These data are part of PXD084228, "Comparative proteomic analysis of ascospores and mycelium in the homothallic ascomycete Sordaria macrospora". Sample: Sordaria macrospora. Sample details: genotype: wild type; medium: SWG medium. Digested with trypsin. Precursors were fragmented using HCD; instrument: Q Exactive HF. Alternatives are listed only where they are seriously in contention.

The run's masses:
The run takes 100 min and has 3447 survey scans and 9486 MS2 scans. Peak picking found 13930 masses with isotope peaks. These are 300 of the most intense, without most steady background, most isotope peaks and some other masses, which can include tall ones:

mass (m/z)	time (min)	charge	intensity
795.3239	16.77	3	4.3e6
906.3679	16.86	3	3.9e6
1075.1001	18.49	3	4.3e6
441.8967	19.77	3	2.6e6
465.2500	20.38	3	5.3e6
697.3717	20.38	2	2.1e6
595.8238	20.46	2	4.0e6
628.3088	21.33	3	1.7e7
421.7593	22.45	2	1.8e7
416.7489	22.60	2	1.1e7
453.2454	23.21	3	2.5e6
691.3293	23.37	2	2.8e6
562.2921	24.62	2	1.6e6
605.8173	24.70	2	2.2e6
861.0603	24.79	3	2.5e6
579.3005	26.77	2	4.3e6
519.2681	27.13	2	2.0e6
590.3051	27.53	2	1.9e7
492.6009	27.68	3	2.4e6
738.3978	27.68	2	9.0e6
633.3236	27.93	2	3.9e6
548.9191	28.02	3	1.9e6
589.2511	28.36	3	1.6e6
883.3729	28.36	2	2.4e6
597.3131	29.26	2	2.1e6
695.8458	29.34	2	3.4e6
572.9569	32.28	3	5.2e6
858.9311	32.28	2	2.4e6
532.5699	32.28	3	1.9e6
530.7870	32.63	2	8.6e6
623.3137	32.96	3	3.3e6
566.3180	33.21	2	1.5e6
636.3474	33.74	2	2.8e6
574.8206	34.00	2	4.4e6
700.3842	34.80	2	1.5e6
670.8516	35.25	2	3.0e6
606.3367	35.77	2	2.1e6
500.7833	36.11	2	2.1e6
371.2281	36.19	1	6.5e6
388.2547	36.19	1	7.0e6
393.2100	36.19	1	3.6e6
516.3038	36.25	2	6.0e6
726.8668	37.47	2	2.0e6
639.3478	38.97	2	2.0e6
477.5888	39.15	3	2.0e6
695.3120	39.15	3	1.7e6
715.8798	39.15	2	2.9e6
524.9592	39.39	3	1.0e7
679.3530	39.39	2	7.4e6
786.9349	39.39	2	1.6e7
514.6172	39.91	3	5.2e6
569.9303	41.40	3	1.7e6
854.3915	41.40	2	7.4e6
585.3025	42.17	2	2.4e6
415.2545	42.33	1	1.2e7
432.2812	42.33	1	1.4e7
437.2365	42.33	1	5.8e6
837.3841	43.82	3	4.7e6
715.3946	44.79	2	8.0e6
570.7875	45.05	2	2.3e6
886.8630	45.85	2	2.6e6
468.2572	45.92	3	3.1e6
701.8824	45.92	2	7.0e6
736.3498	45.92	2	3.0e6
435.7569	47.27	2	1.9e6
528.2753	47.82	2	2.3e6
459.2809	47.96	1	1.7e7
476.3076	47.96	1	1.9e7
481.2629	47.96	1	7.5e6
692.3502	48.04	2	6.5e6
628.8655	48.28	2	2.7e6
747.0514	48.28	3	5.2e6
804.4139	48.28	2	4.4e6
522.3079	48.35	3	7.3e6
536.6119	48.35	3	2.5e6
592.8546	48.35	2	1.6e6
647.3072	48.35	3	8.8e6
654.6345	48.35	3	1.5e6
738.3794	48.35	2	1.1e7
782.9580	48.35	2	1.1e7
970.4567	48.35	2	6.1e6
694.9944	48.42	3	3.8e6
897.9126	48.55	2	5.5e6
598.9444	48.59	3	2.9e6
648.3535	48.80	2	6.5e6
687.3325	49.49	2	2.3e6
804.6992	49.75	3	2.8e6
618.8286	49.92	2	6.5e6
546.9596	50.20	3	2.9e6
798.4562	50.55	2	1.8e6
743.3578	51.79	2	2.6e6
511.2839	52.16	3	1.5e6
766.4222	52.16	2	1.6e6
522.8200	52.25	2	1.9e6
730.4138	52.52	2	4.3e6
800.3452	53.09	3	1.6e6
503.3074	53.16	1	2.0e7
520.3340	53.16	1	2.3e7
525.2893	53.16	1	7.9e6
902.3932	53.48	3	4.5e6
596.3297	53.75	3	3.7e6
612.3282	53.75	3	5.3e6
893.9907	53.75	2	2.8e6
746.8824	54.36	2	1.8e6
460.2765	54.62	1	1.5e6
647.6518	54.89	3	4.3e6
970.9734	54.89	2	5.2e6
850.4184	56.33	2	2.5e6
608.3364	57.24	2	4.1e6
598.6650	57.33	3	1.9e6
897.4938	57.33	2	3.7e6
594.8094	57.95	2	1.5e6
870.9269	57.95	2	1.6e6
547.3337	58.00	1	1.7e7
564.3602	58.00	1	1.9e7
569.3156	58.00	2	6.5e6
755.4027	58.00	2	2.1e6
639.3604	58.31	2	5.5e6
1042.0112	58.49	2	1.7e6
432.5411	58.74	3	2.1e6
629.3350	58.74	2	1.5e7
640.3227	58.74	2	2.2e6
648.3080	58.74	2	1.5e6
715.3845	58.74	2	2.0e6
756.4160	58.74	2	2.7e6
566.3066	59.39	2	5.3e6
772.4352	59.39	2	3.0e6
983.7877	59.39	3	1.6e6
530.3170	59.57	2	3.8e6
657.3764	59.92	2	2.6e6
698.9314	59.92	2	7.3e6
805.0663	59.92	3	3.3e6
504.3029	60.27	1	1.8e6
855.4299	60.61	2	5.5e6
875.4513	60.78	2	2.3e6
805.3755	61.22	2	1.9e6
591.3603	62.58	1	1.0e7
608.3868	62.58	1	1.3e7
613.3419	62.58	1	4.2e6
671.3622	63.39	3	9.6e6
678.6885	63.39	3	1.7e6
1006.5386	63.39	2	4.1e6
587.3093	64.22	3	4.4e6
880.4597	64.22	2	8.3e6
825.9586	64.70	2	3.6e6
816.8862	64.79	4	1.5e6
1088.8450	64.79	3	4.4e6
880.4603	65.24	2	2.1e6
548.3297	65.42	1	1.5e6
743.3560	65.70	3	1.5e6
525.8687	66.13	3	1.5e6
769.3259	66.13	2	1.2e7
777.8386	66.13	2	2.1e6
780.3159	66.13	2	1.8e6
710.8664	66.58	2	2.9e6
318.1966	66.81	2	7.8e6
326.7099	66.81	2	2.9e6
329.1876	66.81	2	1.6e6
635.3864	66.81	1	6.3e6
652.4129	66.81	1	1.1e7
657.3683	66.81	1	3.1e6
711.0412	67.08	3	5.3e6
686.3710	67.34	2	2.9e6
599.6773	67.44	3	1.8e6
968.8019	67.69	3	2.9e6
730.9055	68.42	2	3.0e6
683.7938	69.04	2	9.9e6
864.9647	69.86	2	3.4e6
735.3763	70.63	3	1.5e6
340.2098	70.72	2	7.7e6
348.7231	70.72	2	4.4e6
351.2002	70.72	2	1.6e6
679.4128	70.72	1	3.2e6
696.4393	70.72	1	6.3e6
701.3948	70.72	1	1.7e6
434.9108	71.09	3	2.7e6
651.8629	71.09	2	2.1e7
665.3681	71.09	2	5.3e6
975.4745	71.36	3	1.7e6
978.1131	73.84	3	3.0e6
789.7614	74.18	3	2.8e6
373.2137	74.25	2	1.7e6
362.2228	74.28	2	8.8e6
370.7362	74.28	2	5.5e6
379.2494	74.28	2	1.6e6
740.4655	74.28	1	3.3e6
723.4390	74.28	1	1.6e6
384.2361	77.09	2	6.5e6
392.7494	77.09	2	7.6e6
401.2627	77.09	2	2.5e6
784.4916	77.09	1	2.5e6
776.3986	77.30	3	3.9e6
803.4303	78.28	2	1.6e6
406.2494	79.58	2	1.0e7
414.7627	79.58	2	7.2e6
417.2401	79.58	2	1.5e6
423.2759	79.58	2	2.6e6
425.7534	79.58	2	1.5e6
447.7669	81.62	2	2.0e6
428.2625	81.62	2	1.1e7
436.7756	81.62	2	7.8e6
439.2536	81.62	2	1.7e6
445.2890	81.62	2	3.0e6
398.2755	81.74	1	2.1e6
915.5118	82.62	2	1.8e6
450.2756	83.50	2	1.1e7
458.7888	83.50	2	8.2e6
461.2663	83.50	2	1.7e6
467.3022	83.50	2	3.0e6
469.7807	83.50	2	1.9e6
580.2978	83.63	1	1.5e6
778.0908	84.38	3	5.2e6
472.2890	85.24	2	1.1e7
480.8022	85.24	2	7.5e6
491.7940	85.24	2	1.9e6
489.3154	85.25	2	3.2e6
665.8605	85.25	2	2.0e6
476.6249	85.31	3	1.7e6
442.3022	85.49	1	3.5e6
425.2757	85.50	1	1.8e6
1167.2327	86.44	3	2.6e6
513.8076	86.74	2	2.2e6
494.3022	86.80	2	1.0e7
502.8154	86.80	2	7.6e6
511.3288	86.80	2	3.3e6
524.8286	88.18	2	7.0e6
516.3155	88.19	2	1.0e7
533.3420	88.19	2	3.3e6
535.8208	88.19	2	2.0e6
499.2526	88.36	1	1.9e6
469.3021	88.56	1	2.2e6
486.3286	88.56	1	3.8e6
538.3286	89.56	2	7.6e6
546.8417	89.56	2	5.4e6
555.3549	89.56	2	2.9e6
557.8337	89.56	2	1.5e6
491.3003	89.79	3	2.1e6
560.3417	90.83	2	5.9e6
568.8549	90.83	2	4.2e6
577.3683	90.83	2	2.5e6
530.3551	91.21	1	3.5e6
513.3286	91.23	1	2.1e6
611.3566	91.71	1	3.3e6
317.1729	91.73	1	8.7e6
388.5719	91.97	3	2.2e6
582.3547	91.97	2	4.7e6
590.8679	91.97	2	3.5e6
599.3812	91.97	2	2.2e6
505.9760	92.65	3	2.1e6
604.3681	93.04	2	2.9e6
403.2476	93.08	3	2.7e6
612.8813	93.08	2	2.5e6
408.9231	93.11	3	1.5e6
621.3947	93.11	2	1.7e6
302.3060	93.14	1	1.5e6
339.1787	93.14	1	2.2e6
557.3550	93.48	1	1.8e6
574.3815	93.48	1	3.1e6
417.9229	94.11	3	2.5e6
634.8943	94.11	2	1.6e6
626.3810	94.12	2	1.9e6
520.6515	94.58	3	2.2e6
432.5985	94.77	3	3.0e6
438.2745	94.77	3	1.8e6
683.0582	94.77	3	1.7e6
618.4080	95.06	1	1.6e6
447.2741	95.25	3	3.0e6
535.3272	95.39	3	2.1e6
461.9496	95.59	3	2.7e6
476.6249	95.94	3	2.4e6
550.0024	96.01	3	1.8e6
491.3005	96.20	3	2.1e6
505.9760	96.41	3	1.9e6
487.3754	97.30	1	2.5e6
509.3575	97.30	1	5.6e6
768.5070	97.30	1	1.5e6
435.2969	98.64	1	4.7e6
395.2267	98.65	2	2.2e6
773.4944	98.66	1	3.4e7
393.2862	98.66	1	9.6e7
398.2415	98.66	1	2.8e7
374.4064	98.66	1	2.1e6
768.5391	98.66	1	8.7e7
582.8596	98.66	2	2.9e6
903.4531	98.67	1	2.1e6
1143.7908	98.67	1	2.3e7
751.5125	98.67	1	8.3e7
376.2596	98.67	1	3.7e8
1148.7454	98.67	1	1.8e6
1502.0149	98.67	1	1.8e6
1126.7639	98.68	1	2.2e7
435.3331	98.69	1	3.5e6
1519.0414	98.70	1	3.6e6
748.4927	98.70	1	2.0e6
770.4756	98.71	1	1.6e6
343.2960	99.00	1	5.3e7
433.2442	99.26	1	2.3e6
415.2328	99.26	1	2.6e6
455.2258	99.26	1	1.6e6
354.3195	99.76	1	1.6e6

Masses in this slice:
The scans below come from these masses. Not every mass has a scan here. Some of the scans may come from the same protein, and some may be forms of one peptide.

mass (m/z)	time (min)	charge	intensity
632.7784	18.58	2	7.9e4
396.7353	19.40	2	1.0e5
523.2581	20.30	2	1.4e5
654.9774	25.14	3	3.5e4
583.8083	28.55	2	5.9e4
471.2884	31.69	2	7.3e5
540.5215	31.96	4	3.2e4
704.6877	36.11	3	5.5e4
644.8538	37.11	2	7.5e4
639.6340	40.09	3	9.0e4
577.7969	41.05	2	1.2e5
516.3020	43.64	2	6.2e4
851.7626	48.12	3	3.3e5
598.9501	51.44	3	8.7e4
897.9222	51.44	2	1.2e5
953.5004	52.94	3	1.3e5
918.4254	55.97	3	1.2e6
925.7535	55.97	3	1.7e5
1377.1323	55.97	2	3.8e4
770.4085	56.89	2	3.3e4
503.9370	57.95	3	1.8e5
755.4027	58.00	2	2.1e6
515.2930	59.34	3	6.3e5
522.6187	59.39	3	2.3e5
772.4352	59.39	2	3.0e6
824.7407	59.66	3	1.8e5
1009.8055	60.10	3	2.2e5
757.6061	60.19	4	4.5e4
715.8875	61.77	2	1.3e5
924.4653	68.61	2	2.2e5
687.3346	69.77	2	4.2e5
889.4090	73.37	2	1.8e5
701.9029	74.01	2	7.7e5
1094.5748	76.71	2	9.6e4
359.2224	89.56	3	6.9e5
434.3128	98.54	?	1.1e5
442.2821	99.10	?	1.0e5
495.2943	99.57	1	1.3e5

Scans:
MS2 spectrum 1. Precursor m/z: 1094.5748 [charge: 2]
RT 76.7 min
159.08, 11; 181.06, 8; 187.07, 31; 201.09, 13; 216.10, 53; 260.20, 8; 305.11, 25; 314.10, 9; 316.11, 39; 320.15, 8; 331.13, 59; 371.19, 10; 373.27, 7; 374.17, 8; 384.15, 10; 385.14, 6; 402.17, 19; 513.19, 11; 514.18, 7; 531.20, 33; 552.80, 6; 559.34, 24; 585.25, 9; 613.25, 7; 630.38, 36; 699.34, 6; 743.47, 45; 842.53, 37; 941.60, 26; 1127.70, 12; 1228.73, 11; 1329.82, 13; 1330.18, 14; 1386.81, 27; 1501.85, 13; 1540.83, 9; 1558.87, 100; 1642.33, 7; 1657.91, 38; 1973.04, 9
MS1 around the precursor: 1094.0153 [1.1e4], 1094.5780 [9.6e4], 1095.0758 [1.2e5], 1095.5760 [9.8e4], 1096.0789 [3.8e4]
Ion assignments:
  260.20 y2 +LK
  373.27 y3 +I
  559.34 y5 +GE
  630.38 y6 +A
  743.47 y7 +L
  842.53 y8 +V
  941.60 y9 +V
  1127.70 y11 +SV
  1228.73 y12 +T
  1329.82 y13 +T
  1386.81 y14 +G
  1501.85 y15 +D
  1558.87 y16 +G
  1657.91 y17 +V
  1973.04 y20 +DAE
  216.10 b2 +SQ
  331.13 b3 +D
  402.17 b4 +A
  531.20 b5 +E
  1540.83 y16-H2O
  314.10 b3-NH3
  384.15 b4-H2O
  385.14 b4-NH3
  513.19 b5-H2O
  514.18 b5-NH3
  613.25 b6-NH3
  374.17 a4
  159.08 internal-GT
  187.07 internal-DA
  201.09 internal-AE
  316.11 internal-DAE
  371.19 internal-LAGE
First choice: SQDAEVGDGTTSVVVLAGEILK
Est. probability: 99%

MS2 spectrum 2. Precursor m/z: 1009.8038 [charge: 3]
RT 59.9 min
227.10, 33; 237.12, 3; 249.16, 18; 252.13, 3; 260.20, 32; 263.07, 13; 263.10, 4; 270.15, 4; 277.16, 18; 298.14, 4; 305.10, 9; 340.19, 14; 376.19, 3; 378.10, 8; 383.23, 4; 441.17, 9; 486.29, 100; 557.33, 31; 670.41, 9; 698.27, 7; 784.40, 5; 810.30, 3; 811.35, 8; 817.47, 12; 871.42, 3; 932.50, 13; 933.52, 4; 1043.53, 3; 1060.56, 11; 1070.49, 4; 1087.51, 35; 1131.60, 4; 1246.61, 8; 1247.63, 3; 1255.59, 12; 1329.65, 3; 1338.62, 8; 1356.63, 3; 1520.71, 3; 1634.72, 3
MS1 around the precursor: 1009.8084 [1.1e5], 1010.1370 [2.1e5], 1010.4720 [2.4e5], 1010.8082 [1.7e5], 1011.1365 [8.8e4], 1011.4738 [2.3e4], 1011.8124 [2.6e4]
Ion assignments:
  260.20 y2 +IK
  486.29 y4 +PE
  557.33 y5 +A
  670.41 y6 +L
  817.47 y7 +F
  932.50 y8 +D
  1060.56 y9 +Q
  1131.60 y10 +A
  1246.61 y11 +D
  277.16 b2 +LY
  784.40 b6
  871.42 b7 +S
  1087.51 b9 +TD
  1255.59 b11 +PA
  1356.63 b12 +T
  1634.72 b14 +YD
  1043.53 y9-NH3
  1070.49 b9-NH3
  1338.62 b12-H2O
  249.16 a2
  227.10 internal-PE
  252.13 internal-PAT-H2O
  263.07 internal-DM[+15.9949]
  263.10 internal-DF
  270.15 internal-PAT
  298.14 internal-APE
  340.19 internal-PEI
  376.19 internal-DFL
  378.10 internal-DM[+15.9949]D
  441.17 internal-HSTD
First choice: LYIEQHSTDPATYDM[+15.9949]DAQDFLAPEIK
Est. probability: 99%

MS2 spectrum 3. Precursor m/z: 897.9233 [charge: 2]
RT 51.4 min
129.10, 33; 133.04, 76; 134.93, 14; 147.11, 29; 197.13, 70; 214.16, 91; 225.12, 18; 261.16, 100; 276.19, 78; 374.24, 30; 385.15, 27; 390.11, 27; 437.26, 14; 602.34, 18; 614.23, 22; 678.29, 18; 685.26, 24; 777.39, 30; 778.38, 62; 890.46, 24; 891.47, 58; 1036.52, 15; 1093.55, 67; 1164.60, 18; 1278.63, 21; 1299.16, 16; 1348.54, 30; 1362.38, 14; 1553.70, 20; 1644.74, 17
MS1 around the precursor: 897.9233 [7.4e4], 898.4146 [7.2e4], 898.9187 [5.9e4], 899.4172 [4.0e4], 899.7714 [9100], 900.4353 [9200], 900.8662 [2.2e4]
Ion assignments:
  147.11 y1 +K
  261.16 y2 +N
  374.24 y3 +L
  602.34 y5 +DI
  1036.52 y9
  1093.55 y10 +G
  1164.60 y11 +A
  1278.63 y12 +N
  1553.70 y14 +C[+57.0215]D
  129.10 y1-H2O
  225.12 b2-NH3
  385.15 b3-NH3
  614.23 b5-NH3
  685.26 b6-NH3
  214.16 a2
  390.11 internal-C[+57.0215]DN
  133.04 imm C(cam)
First choice: QLC[+57.0215]DNAGFDATDILNK
Est. probability: 99%

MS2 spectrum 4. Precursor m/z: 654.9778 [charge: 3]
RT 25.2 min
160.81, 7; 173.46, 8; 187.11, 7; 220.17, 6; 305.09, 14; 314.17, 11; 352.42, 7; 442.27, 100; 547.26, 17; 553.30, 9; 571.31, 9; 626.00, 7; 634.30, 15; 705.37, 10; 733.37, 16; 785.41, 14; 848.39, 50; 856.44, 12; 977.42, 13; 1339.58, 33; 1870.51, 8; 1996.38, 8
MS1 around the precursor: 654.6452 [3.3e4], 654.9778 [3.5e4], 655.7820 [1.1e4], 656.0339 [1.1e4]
Ion assignments:
  442.27 y4
  571.31 y5 +E
  785.41 y7 +DV
  856.44 y8 +A
  547.26 b4
  634.30 b5 +S
  733.37 b6 +V
  848.39 b7 +D
  977.42 b8 +E
  553.30 y5-H2O
  705.37 a6
  187.11 internal-SV
First choice: RQFDSVDEEADVEPPTK selected as M+1
Est. probability: 99%

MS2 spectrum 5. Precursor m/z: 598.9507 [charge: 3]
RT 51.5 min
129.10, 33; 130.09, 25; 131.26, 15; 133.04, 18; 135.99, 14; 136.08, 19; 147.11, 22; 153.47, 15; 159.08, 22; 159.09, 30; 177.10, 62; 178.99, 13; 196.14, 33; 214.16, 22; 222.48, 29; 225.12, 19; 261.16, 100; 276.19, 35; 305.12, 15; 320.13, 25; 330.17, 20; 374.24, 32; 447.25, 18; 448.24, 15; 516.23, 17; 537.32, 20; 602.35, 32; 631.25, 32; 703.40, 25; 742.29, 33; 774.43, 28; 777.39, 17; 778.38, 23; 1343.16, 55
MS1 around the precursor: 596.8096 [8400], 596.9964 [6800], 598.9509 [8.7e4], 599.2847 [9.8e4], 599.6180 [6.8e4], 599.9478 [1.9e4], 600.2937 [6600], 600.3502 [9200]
The same neutral mass as scan 3, in a different charge state and at about the same time. The peaks in common include scan 3's y1, y2, y3 and y5.
Ion assignments:
  147.11 y1 +K
  261.16 y2 +N
  374.24 y3 +L
  602.35 y5 +DI
  703.40 y6 +T
  774.43 y7 +A
  631.25 b5
  129.10 y1-H2O
  130.09 y1-NH3
  225.12 b2-NH3
  742.29 b7-NH3
  214.16 a2
  320.13 internal-GFD
  330.17 internal-TDI
  133.04 imm C(cam)
First choice: QLC[+57.0215]DNAGFDATDILNK
Est. probability: 90%

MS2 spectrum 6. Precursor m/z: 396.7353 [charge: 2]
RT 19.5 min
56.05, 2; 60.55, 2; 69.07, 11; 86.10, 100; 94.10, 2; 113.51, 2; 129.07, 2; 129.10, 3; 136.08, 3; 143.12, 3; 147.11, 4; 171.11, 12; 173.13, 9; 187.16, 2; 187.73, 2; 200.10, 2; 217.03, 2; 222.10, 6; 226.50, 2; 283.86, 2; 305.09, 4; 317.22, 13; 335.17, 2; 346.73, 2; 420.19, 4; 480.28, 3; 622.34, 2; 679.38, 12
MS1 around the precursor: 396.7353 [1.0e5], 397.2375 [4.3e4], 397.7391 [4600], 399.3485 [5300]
Ion assignments:
  147.11 y1 +K
  317.22 y3 +GI
  480.28 y4 +Y
  679.38 y7 +GAA
  171.11 b2 +IG
  129.10 y1-H2O
  143.12 a2
  129.07 internal-GA
  200.10 internal-GAA
  86.10 imm L/I
  136.08 imm Y
First choice: IGAAYGIK
Est. probability: 98%

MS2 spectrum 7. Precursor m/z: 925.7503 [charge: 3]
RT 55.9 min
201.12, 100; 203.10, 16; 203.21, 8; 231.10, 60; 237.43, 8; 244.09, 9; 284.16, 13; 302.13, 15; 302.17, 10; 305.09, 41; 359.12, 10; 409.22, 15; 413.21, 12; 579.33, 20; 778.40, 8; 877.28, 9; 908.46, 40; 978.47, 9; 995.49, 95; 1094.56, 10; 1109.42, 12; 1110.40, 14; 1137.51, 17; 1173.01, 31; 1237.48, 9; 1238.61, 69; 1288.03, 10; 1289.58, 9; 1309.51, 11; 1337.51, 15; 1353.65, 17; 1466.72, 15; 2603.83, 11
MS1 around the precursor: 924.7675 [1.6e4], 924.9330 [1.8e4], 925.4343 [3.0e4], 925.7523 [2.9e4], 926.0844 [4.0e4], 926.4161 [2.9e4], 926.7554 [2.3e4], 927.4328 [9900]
Ion assignments:
  409.22 y3 +YAR
  579.33 y5 +GL
  908.46 y8 +SNQ
  995.49 y9 +S
  1094.56 y10 +V
  1238.61 y12 +GS
  1466.72 y14 +LD
  1137.51 y21++
  1173.01 y22++ +A
  201.12 b2 +TV
  302.17 b3 +T
  1309.51 b12
  978.47 y9-NH3
  284.16 b3-H2O
  413.21 b4-H2O
  203.10 internal-TE-CO
  231.10 internal-TE
  302.13 internal-TEA
First choice: TVTEAGDFSYTDLDGSVSSNQGLYAR and a sodium ion in place of a proton (+21.982 Da), position not fixed by the fragments
Est. probability: 40%

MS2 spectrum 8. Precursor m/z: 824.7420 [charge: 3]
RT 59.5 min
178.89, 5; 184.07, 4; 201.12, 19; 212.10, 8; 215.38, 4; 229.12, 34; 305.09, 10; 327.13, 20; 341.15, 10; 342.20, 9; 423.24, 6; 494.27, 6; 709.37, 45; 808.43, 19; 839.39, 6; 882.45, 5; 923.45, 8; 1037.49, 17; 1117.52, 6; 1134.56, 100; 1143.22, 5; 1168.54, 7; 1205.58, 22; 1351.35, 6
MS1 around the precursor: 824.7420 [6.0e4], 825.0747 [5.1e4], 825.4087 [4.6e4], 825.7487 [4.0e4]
Ion assignments:
  423.24 y3 +FTR
  494.27 y4 +A
  709.37 y6 +SQ
  808.43 y7 +V
  923.45 y8 +D
  1037.49 y9 +N
  1134.56 y10 +P
  1205.58 y11 +A
  229.12 b2 +VE
  342.20 b3 +L
  882.45 b8
  1168.54 b11 +GDN
  1117.52 y10-NH3
  201.12 a2
  212.10 internal-PN
  327.13 internal-PND
  341.15 internal-PDQ
First choice: VELSPDQLGDNVAPNDVSQAFTR
Est. probability: 99%

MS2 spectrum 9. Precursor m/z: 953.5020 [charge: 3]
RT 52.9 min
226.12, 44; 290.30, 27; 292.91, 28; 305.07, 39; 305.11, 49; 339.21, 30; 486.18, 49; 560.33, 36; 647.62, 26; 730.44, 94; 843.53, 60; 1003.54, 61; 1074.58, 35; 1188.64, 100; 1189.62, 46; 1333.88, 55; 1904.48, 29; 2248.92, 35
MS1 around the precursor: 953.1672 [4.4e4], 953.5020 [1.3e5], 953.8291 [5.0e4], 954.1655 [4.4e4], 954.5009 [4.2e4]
Ion assignments:
  560.33 y5
  730.44 y7 +AV
  843.53 y8 +L
  1003.54 y9 +C[+57.0215]
  1074.58 y10 +A
  1188.64 y11 +N
  486.18 b5-H2O
First choice: EGTDTSQGKPQIISNINAC[+57.0215]LAVQATIK selected as M+1
Est. probability: 55%

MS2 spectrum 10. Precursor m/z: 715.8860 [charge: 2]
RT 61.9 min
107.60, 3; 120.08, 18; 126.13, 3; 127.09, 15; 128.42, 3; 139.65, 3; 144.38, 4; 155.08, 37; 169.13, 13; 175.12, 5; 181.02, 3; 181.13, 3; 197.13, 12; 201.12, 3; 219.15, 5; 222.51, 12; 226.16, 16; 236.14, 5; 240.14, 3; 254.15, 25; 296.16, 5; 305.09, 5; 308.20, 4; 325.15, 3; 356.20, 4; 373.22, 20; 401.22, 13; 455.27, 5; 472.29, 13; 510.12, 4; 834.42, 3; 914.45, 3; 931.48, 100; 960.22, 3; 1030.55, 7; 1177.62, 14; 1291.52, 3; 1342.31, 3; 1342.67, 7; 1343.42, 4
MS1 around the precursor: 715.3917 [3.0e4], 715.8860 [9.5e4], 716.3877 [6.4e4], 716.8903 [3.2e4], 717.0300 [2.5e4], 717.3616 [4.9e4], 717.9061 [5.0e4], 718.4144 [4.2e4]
Ion assignments:
  175.12 y1 +R
  834.42 y7
  931.48 y8 +P
  1030.55 y9 +V
  1177.62 y10 +F
  155.08 b2 +GP
  254.15 b3 +V
  401.22 b4 +F
  914.45 y8-NH3
  236.14 b3-H2O
  127.09 a2
  226.16 a3
  373.22 a4
  169.13 internal-PV-CO
  197.13 internal-PV
  120.08 imm F
First choice: GPVFVPGVWGPYR
Est. probability: 99%

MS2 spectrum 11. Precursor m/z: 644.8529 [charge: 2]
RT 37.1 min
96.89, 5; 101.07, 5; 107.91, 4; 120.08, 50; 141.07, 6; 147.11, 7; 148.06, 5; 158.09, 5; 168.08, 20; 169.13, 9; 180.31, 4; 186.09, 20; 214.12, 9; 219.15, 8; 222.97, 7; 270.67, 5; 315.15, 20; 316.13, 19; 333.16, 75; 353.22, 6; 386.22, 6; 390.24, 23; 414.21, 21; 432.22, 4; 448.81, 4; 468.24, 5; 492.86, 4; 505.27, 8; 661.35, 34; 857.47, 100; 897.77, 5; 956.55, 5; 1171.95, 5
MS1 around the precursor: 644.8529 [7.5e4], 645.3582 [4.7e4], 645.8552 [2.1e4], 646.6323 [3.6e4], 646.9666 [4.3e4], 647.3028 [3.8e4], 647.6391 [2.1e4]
Ion assignments:
  147.11 y1 +K
  390.24 y4 +GSV
  505.27 y5 +D
  661.35 y7 +GV
  857.47 y9 +PV
  956.55 y10 +V
  186.09 b2 +QG
  333.16 b3 +F
  168.08 b2-H2O
  315.15 b3-H2O
  316.13 b3-NH3
  414.21 b4-H2O
  101.07 a1
  158.09 a2
  353.22 internal-VPVG
  468.24 internal-PVGVD
  120.08 imm F
First choice: QGFVPVGVDGSVK
Est. probability: 99%

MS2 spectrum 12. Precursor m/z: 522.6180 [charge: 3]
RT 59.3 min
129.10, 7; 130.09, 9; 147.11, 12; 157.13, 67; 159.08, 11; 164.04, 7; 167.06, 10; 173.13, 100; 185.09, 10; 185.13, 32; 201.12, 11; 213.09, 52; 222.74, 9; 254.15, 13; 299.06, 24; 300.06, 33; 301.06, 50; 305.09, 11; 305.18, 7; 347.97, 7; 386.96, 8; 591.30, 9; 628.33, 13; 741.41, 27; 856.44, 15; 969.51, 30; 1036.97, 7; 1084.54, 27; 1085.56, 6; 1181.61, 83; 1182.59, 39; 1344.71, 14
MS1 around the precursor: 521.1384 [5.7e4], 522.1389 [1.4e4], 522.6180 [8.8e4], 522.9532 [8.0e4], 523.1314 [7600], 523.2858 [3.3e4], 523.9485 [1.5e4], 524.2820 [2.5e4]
Ion assignments: nothing assigned
First choice: no reliable match

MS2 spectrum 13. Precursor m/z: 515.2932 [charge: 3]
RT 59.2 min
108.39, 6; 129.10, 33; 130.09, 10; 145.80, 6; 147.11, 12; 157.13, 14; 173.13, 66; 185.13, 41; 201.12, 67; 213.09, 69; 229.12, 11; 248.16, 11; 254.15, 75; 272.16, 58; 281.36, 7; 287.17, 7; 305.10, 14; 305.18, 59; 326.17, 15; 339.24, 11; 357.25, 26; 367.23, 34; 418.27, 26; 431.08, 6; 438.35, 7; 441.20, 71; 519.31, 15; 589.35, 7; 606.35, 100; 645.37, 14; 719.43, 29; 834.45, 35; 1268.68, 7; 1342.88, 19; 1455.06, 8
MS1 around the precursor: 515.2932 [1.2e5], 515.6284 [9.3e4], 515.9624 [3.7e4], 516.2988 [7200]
Ion assignments:
  147.11 y1 +K
  248.16 y2 +T
  305.18 y3 +G
  418.27 y4 +I
  519.31 y5 +T
  606.35 y6 +S
  719.43 y7 +I
  185.13 b2 +IA
  272.16 b3 +S
  129.10 y1-H2O
  130.09 y1-NH3
  287.17 y3-H2O
  201.12 y4-NH3++
  254.15 b3-H2O
  367.23 b4-H2O
  157.13 a2
  213.09 internal-PD
  229.12 internal-DI
  326.17 internal-IPD
  441.20 internal-PDID
First choice: IASIPDIDISTIGTK
Est. probability: 99%

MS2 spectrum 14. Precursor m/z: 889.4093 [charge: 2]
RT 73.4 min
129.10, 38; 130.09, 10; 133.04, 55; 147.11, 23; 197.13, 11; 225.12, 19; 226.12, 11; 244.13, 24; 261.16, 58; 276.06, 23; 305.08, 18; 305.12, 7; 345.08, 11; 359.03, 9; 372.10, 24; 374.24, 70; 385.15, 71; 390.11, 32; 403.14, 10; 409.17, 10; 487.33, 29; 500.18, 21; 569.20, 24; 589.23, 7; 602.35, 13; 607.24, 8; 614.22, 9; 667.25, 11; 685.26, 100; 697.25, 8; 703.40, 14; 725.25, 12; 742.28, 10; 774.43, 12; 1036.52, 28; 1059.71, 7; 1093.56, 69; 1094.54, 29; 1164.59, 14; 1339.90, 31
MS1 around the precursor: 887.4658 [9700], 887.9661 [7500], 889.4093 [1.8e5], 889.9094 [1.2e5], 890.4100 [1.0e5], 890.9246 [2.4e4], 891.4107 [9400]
Against scan 5, this peptide measures about 17.03 Da lighter. Recurring here: that scan's y1, y2, y3, y5, y6 and y7. Moved by the same mass: that scan's b5 to 614.22.
Ion assignments:
  147.11 y1 +K
  261.16 y2 +N
  374.24 y3 +L
  487.33 y4 +I
  602.35 y5 +D
  703.40 y6 +T
  774.43 y7 +A
  1036.52 y9 +FD
  1093.56 y10 +G
  1164.59 y11 +A
  225.12 b2 +[-17.0265]-QL
  385.15 b3 +C[+57.0215]
  500.18 b4 +D
  614.22 b5 +N
  685.26 b6 +A
  742.28 b7 +G
  129.10 y1-H2O
  130.09 y1-NH3
  244.13 y2-NH3
  667.25 b6-H2O
  725.25 b7-NH3
  197.13 a2
  276.06 internal-C[+57.0215]D
  390.11 internal-C[+57.0215]DN
  133.04 imm C(cam)
First choice: [-17.0265]-QLC[+57.0215]DNAGFDATDILNK
Est. probability: 99%

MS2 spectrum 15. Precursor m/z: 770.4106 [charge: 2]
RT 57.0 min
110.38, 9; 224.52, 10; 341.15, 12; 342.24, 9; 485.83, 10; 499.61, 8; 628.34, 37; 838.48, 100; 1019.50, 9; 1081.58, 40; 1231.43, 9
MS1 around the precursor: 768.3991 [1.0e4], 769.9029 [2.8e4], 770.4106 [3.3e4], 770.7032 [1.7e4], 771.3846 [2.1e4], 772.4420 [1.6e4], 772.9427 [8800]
Ion assignments:
  628.34 y6
  838.48 y8 +PL
  1081.58 y10 +GW
  341.15 b4-H2O
First choice: VDGSVGWPLPGVEAR selected as M+1
Est. probability: 60%

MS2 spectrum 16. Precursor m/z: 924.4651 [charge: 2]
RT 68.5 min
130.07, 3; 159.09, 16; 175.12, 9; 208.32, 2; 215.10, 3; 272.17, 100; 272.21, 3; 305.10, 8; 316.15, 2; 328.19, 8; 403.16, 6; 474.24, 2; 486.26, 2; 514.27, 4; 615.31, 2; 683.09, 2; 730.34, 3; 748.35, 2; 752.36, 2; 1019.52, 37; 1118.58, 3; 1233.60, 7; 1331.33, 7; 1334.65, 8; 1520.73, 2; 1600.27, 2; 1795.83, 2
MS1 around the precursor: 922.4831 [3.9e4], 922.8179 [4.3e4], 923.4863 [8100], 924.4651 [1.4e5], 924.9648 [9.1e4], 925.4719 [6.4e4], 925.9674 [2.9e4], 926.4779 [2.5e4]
Ion assignments:
  175.12 y1 +R
  1233.60 y11
  1334.65 y12 +T
  1520.73 y13 +W
  328.19 b3 +N[+0.9840]LV
  514.27 b4 +W
  615.31 b5 +T
  752.36 y13-NH3++
  486.26 a4
  159.09 imm W
First choice: N[+0.9840]LVWTLSSRGTNDDLR
Est. probability: 65%

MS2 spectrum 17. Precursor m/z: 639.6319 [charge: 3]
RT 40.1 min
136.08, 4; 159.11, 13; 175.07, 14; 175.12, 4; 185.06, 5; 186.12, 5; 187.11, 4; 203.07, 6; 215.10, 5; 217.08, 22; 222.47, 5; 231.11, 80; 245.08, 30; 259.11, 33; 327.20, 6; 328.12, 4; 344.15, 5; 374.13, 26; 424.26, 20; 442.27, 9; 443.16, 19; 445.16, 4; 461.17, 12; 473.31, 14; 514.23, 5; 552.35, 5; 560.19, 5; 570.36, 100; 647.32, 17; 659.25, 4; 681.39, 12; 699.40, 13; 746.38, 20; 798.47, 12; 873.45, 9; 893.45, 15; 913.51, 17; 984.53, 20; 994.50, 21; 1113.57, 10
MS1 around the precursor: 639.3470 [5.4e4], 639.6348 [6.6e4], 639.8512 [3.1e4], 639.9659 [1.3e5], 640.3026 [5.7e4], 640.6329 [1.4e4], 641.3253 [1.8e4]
Ion assignments:
  473.31 y4
  570.36 y5 +P
  699.40 y6 +E
  798.47 y7 +V
  913.51 y8 +D
  984.53 y9 +A
  1113.57 y10 +E
  259.11 b2 +[-17.0265]-QF
  461.17 b4 +DS
  552.35 y5-H2O
  681.39 y6-H2O
  443.16 b4-H2O
  231.11 a2
  159.11 internal-SV-CO
  175.07 internal-DS-CO
  185.06 internal-DS-H2O
  187.11 internal-SV
  203.07 internal-DS
  215.10 internal-VD
  217.08 internal-DE-CO
  245.08 internal-DE
  327.20 internal-PTK
  344.15 internal-VDE
  424.26 internal-PPTK
  445.16 internal-DEEA
First choice: [-17.0265]-QFDSVDEEADVEPPTKK
Est. probability: 99%

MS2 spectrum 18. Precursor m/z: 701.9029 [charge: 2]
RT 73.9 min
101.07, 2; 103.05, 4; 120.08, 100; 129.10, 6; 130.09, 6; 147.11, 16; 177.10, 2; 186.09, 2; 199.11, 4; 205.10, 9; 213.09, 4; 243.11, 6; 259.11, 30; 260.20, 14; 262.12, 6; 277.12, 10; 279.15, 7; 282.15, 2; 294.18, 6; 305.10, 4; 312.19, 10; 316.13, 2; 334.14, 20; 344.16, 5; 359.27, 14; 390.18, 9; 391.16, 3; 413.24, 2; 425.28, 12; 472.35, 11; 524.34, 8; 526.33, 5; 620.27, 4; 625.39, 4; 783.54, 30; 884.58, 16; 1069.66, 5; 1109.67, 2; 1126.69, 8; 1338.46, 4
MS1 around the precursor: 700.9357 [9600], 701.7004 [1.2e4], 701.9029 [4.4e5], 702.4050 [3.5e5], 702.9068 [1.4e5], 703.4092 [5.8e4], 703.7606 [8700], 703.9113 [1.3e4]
Ion assignments:
  147.11 y1 +K
  260.20 y2 +L
  359.27 y3 +V
  472.35 y4 +I
  783.54 y7 +PTI
  884.58 y8 +T
  1069.66 y10 +GQ
  1126.69 y11 +G
  277.12 b2 +[+42.0106]-SF
  334.14 b3 +G
  391.16 b4 +G
  620.27 b6 +QT
  129.10 y1-H2O
  130.09 y1-NH3
  526.33 y10-H2O++
  259.11 b2-H2O
  316.13 b3-H2O
  177.10 internal-FG-CO
  186.09 internal-GQ
  199.11 internal-TP
  205.10 internal-FG
  243.11 internal-GGQ
  262.12 internal-FGG
  294.18 internal-PTI-H2O
  312.19 internal-PTI
  344.16 internal-GGQT
  390.18 internal-FGGQ
  413.24 internal-TPTI
  425.28 internal-PTII
  524.34 internal-PTIIV
  101.07 imm Q
  120.08 imm F
First choice: [+42.0106]-SFGGQTPTIIVLK
Est. probability: 99%

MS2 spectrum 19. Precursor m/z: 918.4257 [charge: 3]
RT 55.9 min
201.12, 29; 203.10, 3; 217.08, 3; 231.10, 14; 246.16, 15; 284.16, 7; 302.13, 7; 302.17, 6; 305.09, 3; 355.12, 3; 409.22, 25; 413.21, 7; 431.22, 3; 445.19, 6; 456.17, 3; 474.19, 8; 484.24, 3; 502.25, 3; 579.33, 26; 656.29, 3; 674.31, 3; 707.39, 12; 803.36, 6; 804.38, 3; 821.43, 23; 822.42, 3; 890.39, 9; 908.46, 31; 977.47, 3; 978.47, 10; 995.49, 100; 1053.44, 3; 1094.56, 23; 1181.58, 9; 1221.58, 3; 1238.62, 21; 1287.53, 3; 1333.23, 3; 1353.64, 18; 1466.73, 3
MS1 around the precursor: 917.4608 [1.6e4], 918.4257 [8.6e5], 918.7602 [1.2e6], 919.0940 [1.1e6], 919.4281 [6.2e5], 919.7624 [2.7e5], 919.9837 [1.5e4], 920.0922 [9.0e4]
Ion assignments:
  246.16 y2 +AR
  409.22 y3 +Y
  579.33 y5 +GL
  707.39 y6 +Q
  821.43 y7 +N
  908.46 y8 +S
  995.49 y9 +S
  1094.56 y10 +V
  1181.58 y11 +S
  1238.62 y12 +G
  1353.64 y13 +D
  1466.73 y14 +L
  201.12 b2 +TV
  302.17 b3 +T
  431.22 b4 +E
  502.25 b5 +A
  674.31 b7 +GD
  1287.53 b12
  977.47 y9-H2O
  978.47 y9-NH3
  1221.58 y12-NH3
  284.16 b3-H2O
  413.21 b4-H2O
  484.24 b5-H2O
  656.29 b7-H2O
  803.36 b8-H2O
  890.39 b9-H2O
  1053.44 b10-H2O
  203.10 internal-TE-CO
  217.08 internal-TD
  231.10 internal-TE
  302.13 internal-TEA
  445.19 internal-TDLD
First choice: TVTEAGDFSYTDLDGSVSSNQGLYAR
Est. probability: 99%

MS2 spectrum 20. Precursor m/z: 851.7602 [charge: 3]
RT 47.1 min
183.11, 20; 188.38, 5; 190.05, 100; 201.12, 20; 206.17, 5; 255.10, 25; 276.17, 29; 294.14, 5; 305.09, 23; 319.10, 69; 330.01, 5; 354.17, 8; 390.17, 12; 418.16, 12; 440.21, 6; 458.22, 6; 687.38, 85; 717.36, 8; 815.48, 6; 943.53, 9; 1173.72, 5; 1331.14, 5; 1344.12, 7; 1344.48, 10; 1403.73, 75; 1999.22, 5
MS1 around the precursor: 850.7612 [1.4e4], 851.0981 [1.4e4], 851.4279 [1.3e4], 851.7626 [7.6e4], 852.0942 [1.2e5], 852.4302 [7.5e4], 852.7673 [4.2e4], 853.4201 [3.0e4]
Ion assignments:
  687.38 y7
  815.48 y8 +K
  943.53 y9 +Q
  1403.73 y13
  190.05 b1 +[+42.0106]-M[+15.9949]
  319.10 b2 +E
  418.16 b3 +V
  255.10 b2-CH4SO
  354.17 b3-CH4SO
  390.17 a3
  183.11 internal-TV-H2O
  201.12 internal-TV
  276.17 internal-FK
  458.22 internal-EVQT
  717.36 internal-PFTDQK
First choice: [+42.0106]-M[+15.9949]EVQTVEFKPFTDQKPGTSGLR
Est. probability: 90%

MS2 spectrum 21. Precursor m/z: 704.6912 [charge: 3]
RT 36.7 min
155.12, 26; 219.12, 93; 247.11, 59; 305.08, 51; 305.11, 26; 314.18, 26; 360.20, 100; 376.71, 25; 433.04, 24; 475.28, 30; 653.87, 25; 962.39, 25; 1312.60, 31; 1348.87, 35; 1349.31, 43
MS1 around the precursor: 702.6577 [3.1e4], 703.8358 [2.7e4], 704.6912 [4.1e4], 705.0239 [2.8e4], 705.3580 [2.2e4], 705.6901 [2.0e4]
Ion assignments:
  1312.60 y11
  247.11 b2 +M[+15.9949]V
  360.20 b3 +L
  219.12 a2
First choice: M[+15.9949]VLVGAGGVPHEQLVEM[+15.9949]ADK
Est. probability: 60%

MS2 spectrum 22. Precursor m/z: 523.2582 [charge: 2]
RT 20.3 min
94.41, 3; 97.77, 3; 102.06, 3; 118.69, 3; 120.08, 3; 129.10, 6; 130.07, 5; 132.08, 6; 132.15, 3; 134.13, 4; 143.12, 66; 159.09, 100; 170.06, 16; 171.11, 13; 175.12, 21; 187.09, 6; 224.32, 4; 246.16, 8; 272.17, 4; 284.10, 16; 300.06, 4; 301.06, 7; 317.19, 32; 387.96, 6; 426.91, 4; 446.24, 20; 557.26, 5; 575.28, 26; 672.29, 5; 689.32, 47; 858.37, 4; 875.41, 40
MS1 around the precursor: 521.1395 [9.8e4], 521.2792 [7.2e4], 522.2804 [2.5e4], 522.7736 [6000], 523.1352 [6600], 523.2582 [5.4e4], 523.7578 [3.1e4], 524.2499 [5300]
Ion assignments:
  175.12 y1 +R
  246.16 y2 +A
  317.19 y3 +A
  446.24 y4 +E
  575.28 y5 +E
  689.32 y6 +N
  875.41 y7 +W
  171.11 b2 +AV
  672.29 y6-NH3
  143.12 a2
  102.06 imm E
  159.09 imm W
First choice: AVWNEEAAR
Est. probability: 99%

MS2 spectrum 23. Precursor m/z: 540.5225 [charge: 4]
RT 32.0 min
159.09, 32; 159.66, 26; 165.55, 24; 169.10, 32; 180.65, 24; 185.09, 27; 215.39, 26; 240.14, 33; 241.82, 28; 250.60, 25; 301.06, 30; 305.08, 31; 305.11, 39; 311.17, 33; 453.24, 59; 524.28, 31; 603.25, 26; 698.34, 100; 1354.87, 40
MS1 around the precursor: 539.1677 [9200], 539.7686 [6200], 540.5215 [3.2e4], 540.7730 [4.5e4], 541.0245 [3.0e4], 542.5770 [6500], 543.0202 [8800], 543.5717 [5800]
Ion assignments:
  698.34 y6
  169.10 b2 +PA
  240.14 b3 +A
  311.17 b4 +A
  453.24 b6 +AA
  524.28 b7 +A
First choice: PAAAAAAALETTATSYPTTHDK
Est. probability: 90%

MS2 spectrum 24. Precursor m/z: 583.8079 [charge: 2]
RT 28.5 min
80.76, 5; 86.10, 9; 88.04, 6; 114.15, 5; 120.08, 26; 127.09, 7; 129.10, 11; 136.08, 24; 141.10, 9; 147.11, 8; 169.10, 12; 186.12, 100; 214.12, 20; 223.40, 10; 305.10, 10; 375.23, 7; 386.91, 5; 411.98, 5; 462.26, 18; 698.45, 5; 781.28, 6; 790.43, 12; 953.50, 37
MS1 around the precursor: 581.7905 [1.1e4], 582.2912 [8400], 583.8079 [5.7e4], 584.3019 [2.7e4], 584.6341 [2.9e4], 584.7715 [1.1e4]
Ion assignments:
  147.11 y1 +K
  462.26 y4 +SLD
  790.43 y7 +TNI
  953.50 y8 +Y
  214.12 b2 +NV
  129.10 y1-H2O
  186.12 a2
  86.10 imm L/I
  88.04 imm D
  136.08 imm Y
First choice: NVYTNISLDK
Est. probability: 99%

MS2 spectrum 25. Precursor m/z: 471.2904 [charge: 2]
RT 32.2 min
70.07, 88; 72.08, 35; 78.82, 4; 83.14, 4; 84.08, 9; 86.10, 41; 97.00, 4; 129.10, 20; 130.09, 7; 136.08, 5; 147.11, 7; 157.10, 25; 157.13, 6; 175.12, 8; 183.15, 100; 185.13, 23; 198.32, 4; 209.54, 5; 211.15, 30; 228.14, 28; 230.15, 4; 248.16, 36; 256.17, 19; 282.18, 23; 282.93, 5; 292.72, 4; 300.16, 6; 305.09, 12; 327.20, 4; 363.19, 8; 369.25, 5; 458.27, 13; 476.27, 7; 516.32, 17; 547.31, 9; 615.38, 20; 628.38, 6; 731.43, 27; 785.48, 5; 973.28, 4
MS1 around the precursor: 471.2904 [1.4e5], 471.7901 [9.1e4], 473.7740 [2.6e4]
Ion assignments:
  175.12 y1 +R
  516.32 y4 +ILD
  615.38 y5 +V
  785.48 y7 +AV
  157.10 b2 +VG
  228.14 b3 +A
  327.20 b4 +V
  129.10 a2
  72.08 imm V
  86.10 imm L/I
First choice: VGAVVILDR
Est. probability: 80%

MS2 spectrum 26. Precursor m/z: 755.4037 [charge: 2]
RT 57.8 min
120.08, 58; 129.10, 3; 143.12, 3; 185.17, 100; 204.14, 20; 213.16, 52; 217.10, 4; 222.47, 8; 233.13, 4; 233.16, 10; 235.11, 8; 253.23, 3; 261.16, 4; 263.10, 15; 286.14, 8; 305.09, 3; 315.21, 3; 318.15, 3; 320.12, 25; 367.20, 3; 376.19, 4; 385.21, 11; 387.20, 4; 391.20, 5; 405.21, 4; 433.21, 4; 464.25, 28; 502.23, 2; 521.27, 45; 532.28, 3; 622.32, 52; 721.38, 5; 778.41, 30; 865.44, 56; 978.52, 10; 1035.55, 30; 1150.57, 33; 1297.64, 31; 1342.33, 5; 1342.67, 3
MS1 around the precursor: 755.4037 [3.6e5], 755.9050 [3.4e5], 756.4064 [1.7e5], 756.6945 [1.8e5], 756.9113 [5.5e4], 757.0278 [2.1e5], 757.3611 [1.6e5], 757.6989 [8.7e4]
Ion assignments:
  204.14 y2 +GK
  367.20 y3 +Y
  464.25 y4 +P
  521.27 y5 +G
  622.32 y6 +T
  778.41 y8 +GV
  865.44 y9 +S
  978.52 y10 +L
  1035.55 y11 +G
  1150.57 y12 +D
  1297.64 y13 +F
  213.16 b2 +VL
  532.28 b5 +FDG
  129.10 y1-H2O
  185.17 a2
  233.16 internal-LF-CO
  235.11 internal-FD-CO
  261.16 internal-LF
  263.10 internal-FD
  286.14 internal-DGL
  318.15 internal-GPY
  320.12 internal-FDG
  376.19 internal-LFD
  433.21 internal-LFDG
  120.08 imm F
First choice: VLFDGLSGVTGPYGK
Est. probability: 99%

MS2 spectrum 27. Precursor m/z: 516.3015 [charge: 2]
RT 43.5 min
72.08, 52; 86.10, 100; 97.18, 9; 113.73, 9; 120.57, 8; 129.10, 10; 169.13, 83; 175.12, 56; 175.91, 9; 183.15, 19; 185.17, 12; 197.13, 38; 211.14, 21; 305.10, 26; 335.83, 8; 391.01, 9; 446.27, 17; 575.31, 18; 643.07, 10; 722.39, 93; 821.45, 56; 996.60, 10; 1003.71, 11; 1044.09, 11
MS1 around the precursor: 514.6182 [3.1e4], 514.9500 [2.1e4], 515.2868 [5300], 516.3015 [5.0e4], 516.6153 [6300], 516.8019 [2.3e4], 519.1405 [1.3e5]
Ion assignments:
  175.12 y1 +R
  446.27 y4 +AIS
  575.31 y5 +E
  722.39 y6 +F
  821.45 y7 +V
  211.14 b2 +LP
  183.15 a2
  169.13 internal-PV-CO
  197.13 internal-PV
  72.08 imm V
  86.10 imm L/I
First choice: LPVFEAISR
Est. probability: 99%

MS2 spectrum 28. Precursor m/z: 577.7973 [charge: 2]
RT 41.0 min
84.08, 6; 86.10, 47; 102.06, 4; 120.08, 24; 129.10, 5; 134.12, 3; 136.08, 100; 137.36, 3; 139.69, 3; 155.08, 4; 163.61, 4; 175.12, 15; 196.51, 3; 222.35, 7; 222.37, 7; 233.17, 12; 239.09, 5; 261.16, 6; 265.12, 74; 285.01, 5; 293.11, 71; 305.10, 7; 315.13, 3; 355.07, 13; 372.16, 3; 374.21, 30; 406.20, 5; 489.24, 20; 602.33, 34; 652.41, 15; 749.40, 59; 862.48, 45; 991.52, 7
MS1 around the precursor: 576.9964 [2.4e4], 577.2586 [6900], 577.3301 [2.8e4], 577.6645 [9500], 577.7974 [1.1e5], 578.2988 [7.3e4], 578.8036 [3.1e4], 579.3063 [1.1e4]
Ion assignments:
  175.12 y1 +R
  374.21 y3 +QA
  489.24 y4 +D
  602.33 y5 +L
  749.40 y6 +F
  862.48 y7 +I
  991.52 y8 +E
  293.11 b2 +YE
  406.20 b3 +I
  265.12 a2
  233.17 internal-IF-CO
  261.16 internal-IF
  315.13 internal-DQA
  86.10 imm L/I
  102.06 imm E
  120.08 imm F
  136.08 imm Y
First choice: YEIFLDQAR
Est. probability: 99%

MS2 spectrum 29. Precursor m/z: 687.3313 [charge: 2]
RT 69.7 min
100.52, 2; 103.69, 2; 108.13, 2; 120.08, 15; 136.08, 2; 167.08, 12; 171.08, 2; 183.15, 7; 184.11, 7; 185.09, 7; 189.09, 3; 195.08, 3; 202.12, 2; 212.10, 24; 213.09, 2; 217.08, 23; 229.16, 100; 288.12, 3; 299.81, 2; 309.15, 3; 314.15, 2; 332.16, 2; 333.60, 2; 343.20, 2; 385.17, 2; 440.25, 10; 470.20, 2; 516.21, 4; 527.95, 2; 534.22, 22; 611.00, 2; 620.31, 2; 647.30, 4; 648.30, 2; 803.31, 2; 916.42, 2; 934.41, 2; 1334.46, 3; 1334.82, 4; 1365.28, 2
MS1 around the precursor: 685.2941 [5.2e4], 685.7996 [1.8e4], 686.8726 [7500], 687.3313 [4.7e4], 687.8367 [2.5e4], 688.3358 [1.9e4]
Ion assignments: nothing assigned
First choice: unassigned

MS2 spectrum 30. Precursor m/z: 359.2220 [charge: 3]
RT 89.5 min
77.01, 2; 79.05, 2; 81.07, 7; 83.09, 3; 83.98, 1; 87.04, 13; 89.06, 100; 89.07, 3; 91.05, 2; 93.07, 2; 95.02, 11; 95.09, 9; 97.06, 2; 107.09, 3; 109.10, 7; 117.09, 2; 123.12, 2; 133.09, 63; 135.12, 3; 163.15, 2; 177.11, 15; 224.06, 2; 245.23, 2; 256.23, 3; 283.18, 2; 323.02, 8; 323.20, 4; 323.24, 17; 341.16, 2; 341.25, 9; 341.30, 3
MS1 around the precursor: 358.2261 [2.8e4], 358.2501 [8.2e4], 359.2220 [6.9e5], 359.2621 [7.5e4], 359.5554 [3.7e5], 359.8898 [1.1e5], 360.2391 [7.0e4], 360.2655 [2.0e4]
Ion assignments: nothing assigned
First choice: no confident match

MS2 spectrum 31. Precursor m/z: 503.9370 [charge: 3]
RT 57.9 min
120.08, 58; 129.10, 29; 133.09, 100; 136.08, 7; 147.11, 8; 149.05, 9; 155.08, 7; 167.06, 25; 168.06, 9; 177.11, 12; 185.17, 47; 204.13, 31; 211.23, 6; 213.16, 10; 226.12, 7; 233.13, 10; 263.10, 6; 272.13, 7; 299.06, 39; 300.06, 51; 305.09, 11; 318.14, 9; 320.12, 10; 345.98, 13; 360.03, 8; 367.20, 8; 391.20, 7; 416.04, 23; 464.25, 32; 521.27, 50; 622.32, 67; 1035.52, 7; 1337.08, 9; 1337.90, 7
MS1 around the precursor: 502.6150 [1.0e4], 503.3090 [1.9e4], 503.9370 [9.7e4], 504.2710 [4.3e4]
Same neutral mass as scan 26, at another charge and at about the same time. Shared peaks include scan 26's b2, y2, y3, y4, y5 and y6.
Ion assignments:
  147.11 y1 +K
  204.13 y2 +G
  367.20 y3 +Y
  464.25 y4 +P
  521.27 y5 +G
  622.32 y6 +T
  213.16 b2 +VL
  129.10 y1-H2O
  185.17 a2
  155.08 internal-GP
  263.10 internal-FD
  318.14 internal-GPY
  320.12 internal-FDG
  120.08 imm F
  136.08 imm Y
First choice: VLFDGLSGVTGPYGK
Est. probability: 99%

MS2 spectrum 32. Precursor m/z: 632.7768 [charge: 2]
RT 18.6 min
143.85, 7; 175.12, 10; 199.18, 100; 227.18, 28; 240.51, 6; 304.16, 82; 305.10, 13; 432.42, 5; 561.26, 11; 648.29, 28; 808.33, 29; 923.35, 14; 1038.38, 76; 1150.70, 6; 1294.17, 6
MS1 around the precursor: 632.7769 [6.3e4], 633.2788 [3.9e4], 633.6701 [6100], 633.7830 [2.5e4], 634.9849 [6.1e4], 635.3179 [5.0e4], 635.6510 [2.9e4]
Ion assignments:
  175.12 y1 +R
  304.16 y2 +E
  561.26 y5 +AAD
  648.29 y6 +S
  808.33 y7 +C[+57.0215]
  923.35 y8 +D
  1038.38 y9 +D
  227.18 b2 +LL
  199.18 a2
First choice: LLDDC[+57.0215]SAADER
Est. probability: 99%

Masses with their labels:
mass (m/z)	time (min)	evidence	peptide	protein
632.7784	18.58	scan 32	LLDDC[+57.0215]SAADER	J domain-containing protein (A0A8S8ZQ27)
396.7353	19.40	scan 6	IGAAYGIK	Phosphoglucomutase (A0A8S8ZTC5)
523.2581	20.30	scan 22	AVWNEEAAR	J domain-containing protein (A0A8S8ZQ27)
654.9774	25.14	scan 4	RQFDSVDEEADVEPPTK selected as M+1	J domain-containing protein (A0A8S8ZQ27)
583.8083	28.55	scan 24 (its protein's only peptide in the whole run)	NVYTNISLDK	COP9 signalosome complex subunit 3 (A0A8S8ZQQ6) (rests on one peptide)
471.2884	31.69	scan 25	VGAVVILDR (uncertain)	Uncharacterized protein (A0A8S9A415), if the peptide is right
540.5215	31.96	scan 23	PAAAAAAALETTATSYPTTHDK	methylmalonate-semialdehyde dehydrogenase (CoA acylating) (A0A8S8ZY10)
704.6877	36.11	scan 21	M[+15.9949]VLVGAGGVPHEQLVEM[+15.9949]ADK (uncertain)	mitochondrial processing peptidase (A0A8S8ZMY7), if the peptide is right
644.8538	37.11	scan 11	QGFVPVGVDGSVK	Ribitol kinase (A0A8S8ZFG8)
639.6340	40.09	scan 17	[-17.0265]-QFDSVDEEADVEPPTKK	J domain-containing protein (A0A8S8ZQ27)
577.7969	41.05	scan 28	YEIFLDQAR	Ribitol kinase (A0A8S8ZFG8)
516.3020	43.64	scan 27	LPVFEAISR	Uncharacterized protein (A0A8S9A415)
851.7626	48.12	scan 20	[+42.0106]-M[+15.9949]EVQTVEFKPFTDQKPGTSGLR	Phosphoglucomutase (A0A8S8ZTC5)
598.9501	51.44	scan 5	QLC[+57.0215]DNAGFDATDILNK	T-complex protein 1 subunit eta (A0A8S8ZLD2)
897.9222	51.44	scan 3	QLC[+57.0215]DNAGFDATDILNK	T-complex protein 1 subunit eta (A0A8S8ZLD2)
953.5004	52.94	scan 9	EGTDTSQGKPQIISNINAC[+57.0215]LAVQATIK selected as M+1 (uncertain)	T-complex protein 1 subunit eta (A0A8S8ZLD2), if the peptide is right
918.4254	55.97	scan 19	TVTEAGDFSYTDLDGSVSSNQGLYAR	Phosphoglucomutase (A0A8S8ZTC5)
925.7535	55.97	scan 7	TVTEAGDFSYTDLDGSVSSNQGLYAR with a sodium ion in place of a proton (+21.982 Da) (unlocalised) (only a guess)	Phosphoglucomutase (A0A8S8ZTC5), if the peptide is right
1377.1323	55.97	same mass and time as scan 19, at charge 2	TVTEAGDFSYTDLDGSVSSNQGLYAR	Phosphoglucomutase (A0A8S8ZTC5)
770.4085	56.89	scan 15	VDGSVGWPLPGVEAR selected as M+1 (uncertain)	Uncharacterized protein (A0A8S9A415), if the peptide is right
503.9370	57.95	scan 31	VLFDGLSGVTGPYGK	Phosphoglucomutase (A0A8S8ZTC5)
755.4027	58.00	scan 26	VLFDGLSGVTGPYGK	Phosphoglucomutase (A0A8S8ZTC5)
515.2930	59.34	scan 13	IASIPDIDISTIGTK	Phosphoglucomutase (A0A8S8ZTC5)
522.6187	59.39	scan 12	not assigned	-
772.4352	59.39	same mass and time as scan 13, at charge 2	IASIPDIDISTIGTK	Phosphoglucomutase (A0A8S8ZTC5)
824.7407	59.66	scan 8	VELSPDQLGDNVAPNDVSQAFTR	Ribitol kinase (A0A8S8ZFG8)
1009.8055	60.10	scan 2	LYIEQHSTDPATYDM[+15.9949]DAQDFLAPEIK	Phosphoglucomutase (A0A8S8ZTC5)
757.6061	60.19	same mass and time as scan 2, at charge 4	LYIEQHSTDPATYDM[+15.9949]DAQDFLAPEIK	Phosphoglucomutase (A0A8S8ZTC5)
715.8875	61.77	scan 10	GPVFVPGVWGPYR	Ribitol kinase (A0A8S8ZFG8)
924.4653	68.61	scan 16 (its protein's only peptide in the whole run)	N[+0.9840]LVWTLSSRGTNDDLR (uncertain)	SCD domain-containing protein (A0A8S8ZYE5), if the peptide is right (rests on one peptide)
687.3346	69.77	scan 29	not assigned	-
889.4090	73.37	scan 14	[-17.0265]-QLC[+57.0215]DNAGFDATDILNK	T-complex protein 1 subunit eta (A0A8S8ZLD2)
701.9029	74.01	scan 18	[+42.0106]-SFGGQTPTIIVLK	T-complex protein 1 subunit eta (A0A8S8ZLD2)
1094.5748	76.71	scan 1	SQDAEVGDGTTSVVVLAGEILK	T-complex protein 1 subunit eta (A0A8S8ZLD2)
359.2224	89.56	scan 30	probably a PEG-type polymer or detergent, in a series with steps of C2H4O	-
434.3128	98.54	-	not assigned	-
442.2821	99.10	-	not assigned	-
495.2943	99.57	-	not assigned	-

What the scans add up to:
- Scans 1, 3, 5, 14 and 18: 3 peptides of T-complex protein 1 subunit eta (SMACR_06061, A0A8S8ZLD2). These scans cover residues 2-14, 89-110 and 451-466 of its 557 residues. Scan 9 may belong here too.
- Scans 2, 6, 13, 19, 20, 26 and 31: 6 peptides of Phosphoglucomutase (SMACR_04221, A0A8S8ZTC5). These scans cover residues 1-22, 74-81, 156-170, 211-225, 460-485 and 508-533 of its 554 residues. Scan 7 may belong here too.
- Scans 4, 17, 22 and 32: 4 peptides of J domain-containing protein (SMACR_01211, A0A8S8ZQ27). These scans cover residues 165-182, 280-290 and 420-428 of its 445 residues.
- Scans 8, 10, 11 and 28: 4 peptides of Ribitol kinase (SMACR_02408, A0A8S8ZFG8). These scans cover residues 198-210, 288-310, 327-339 and 564-572 of its 596 residues.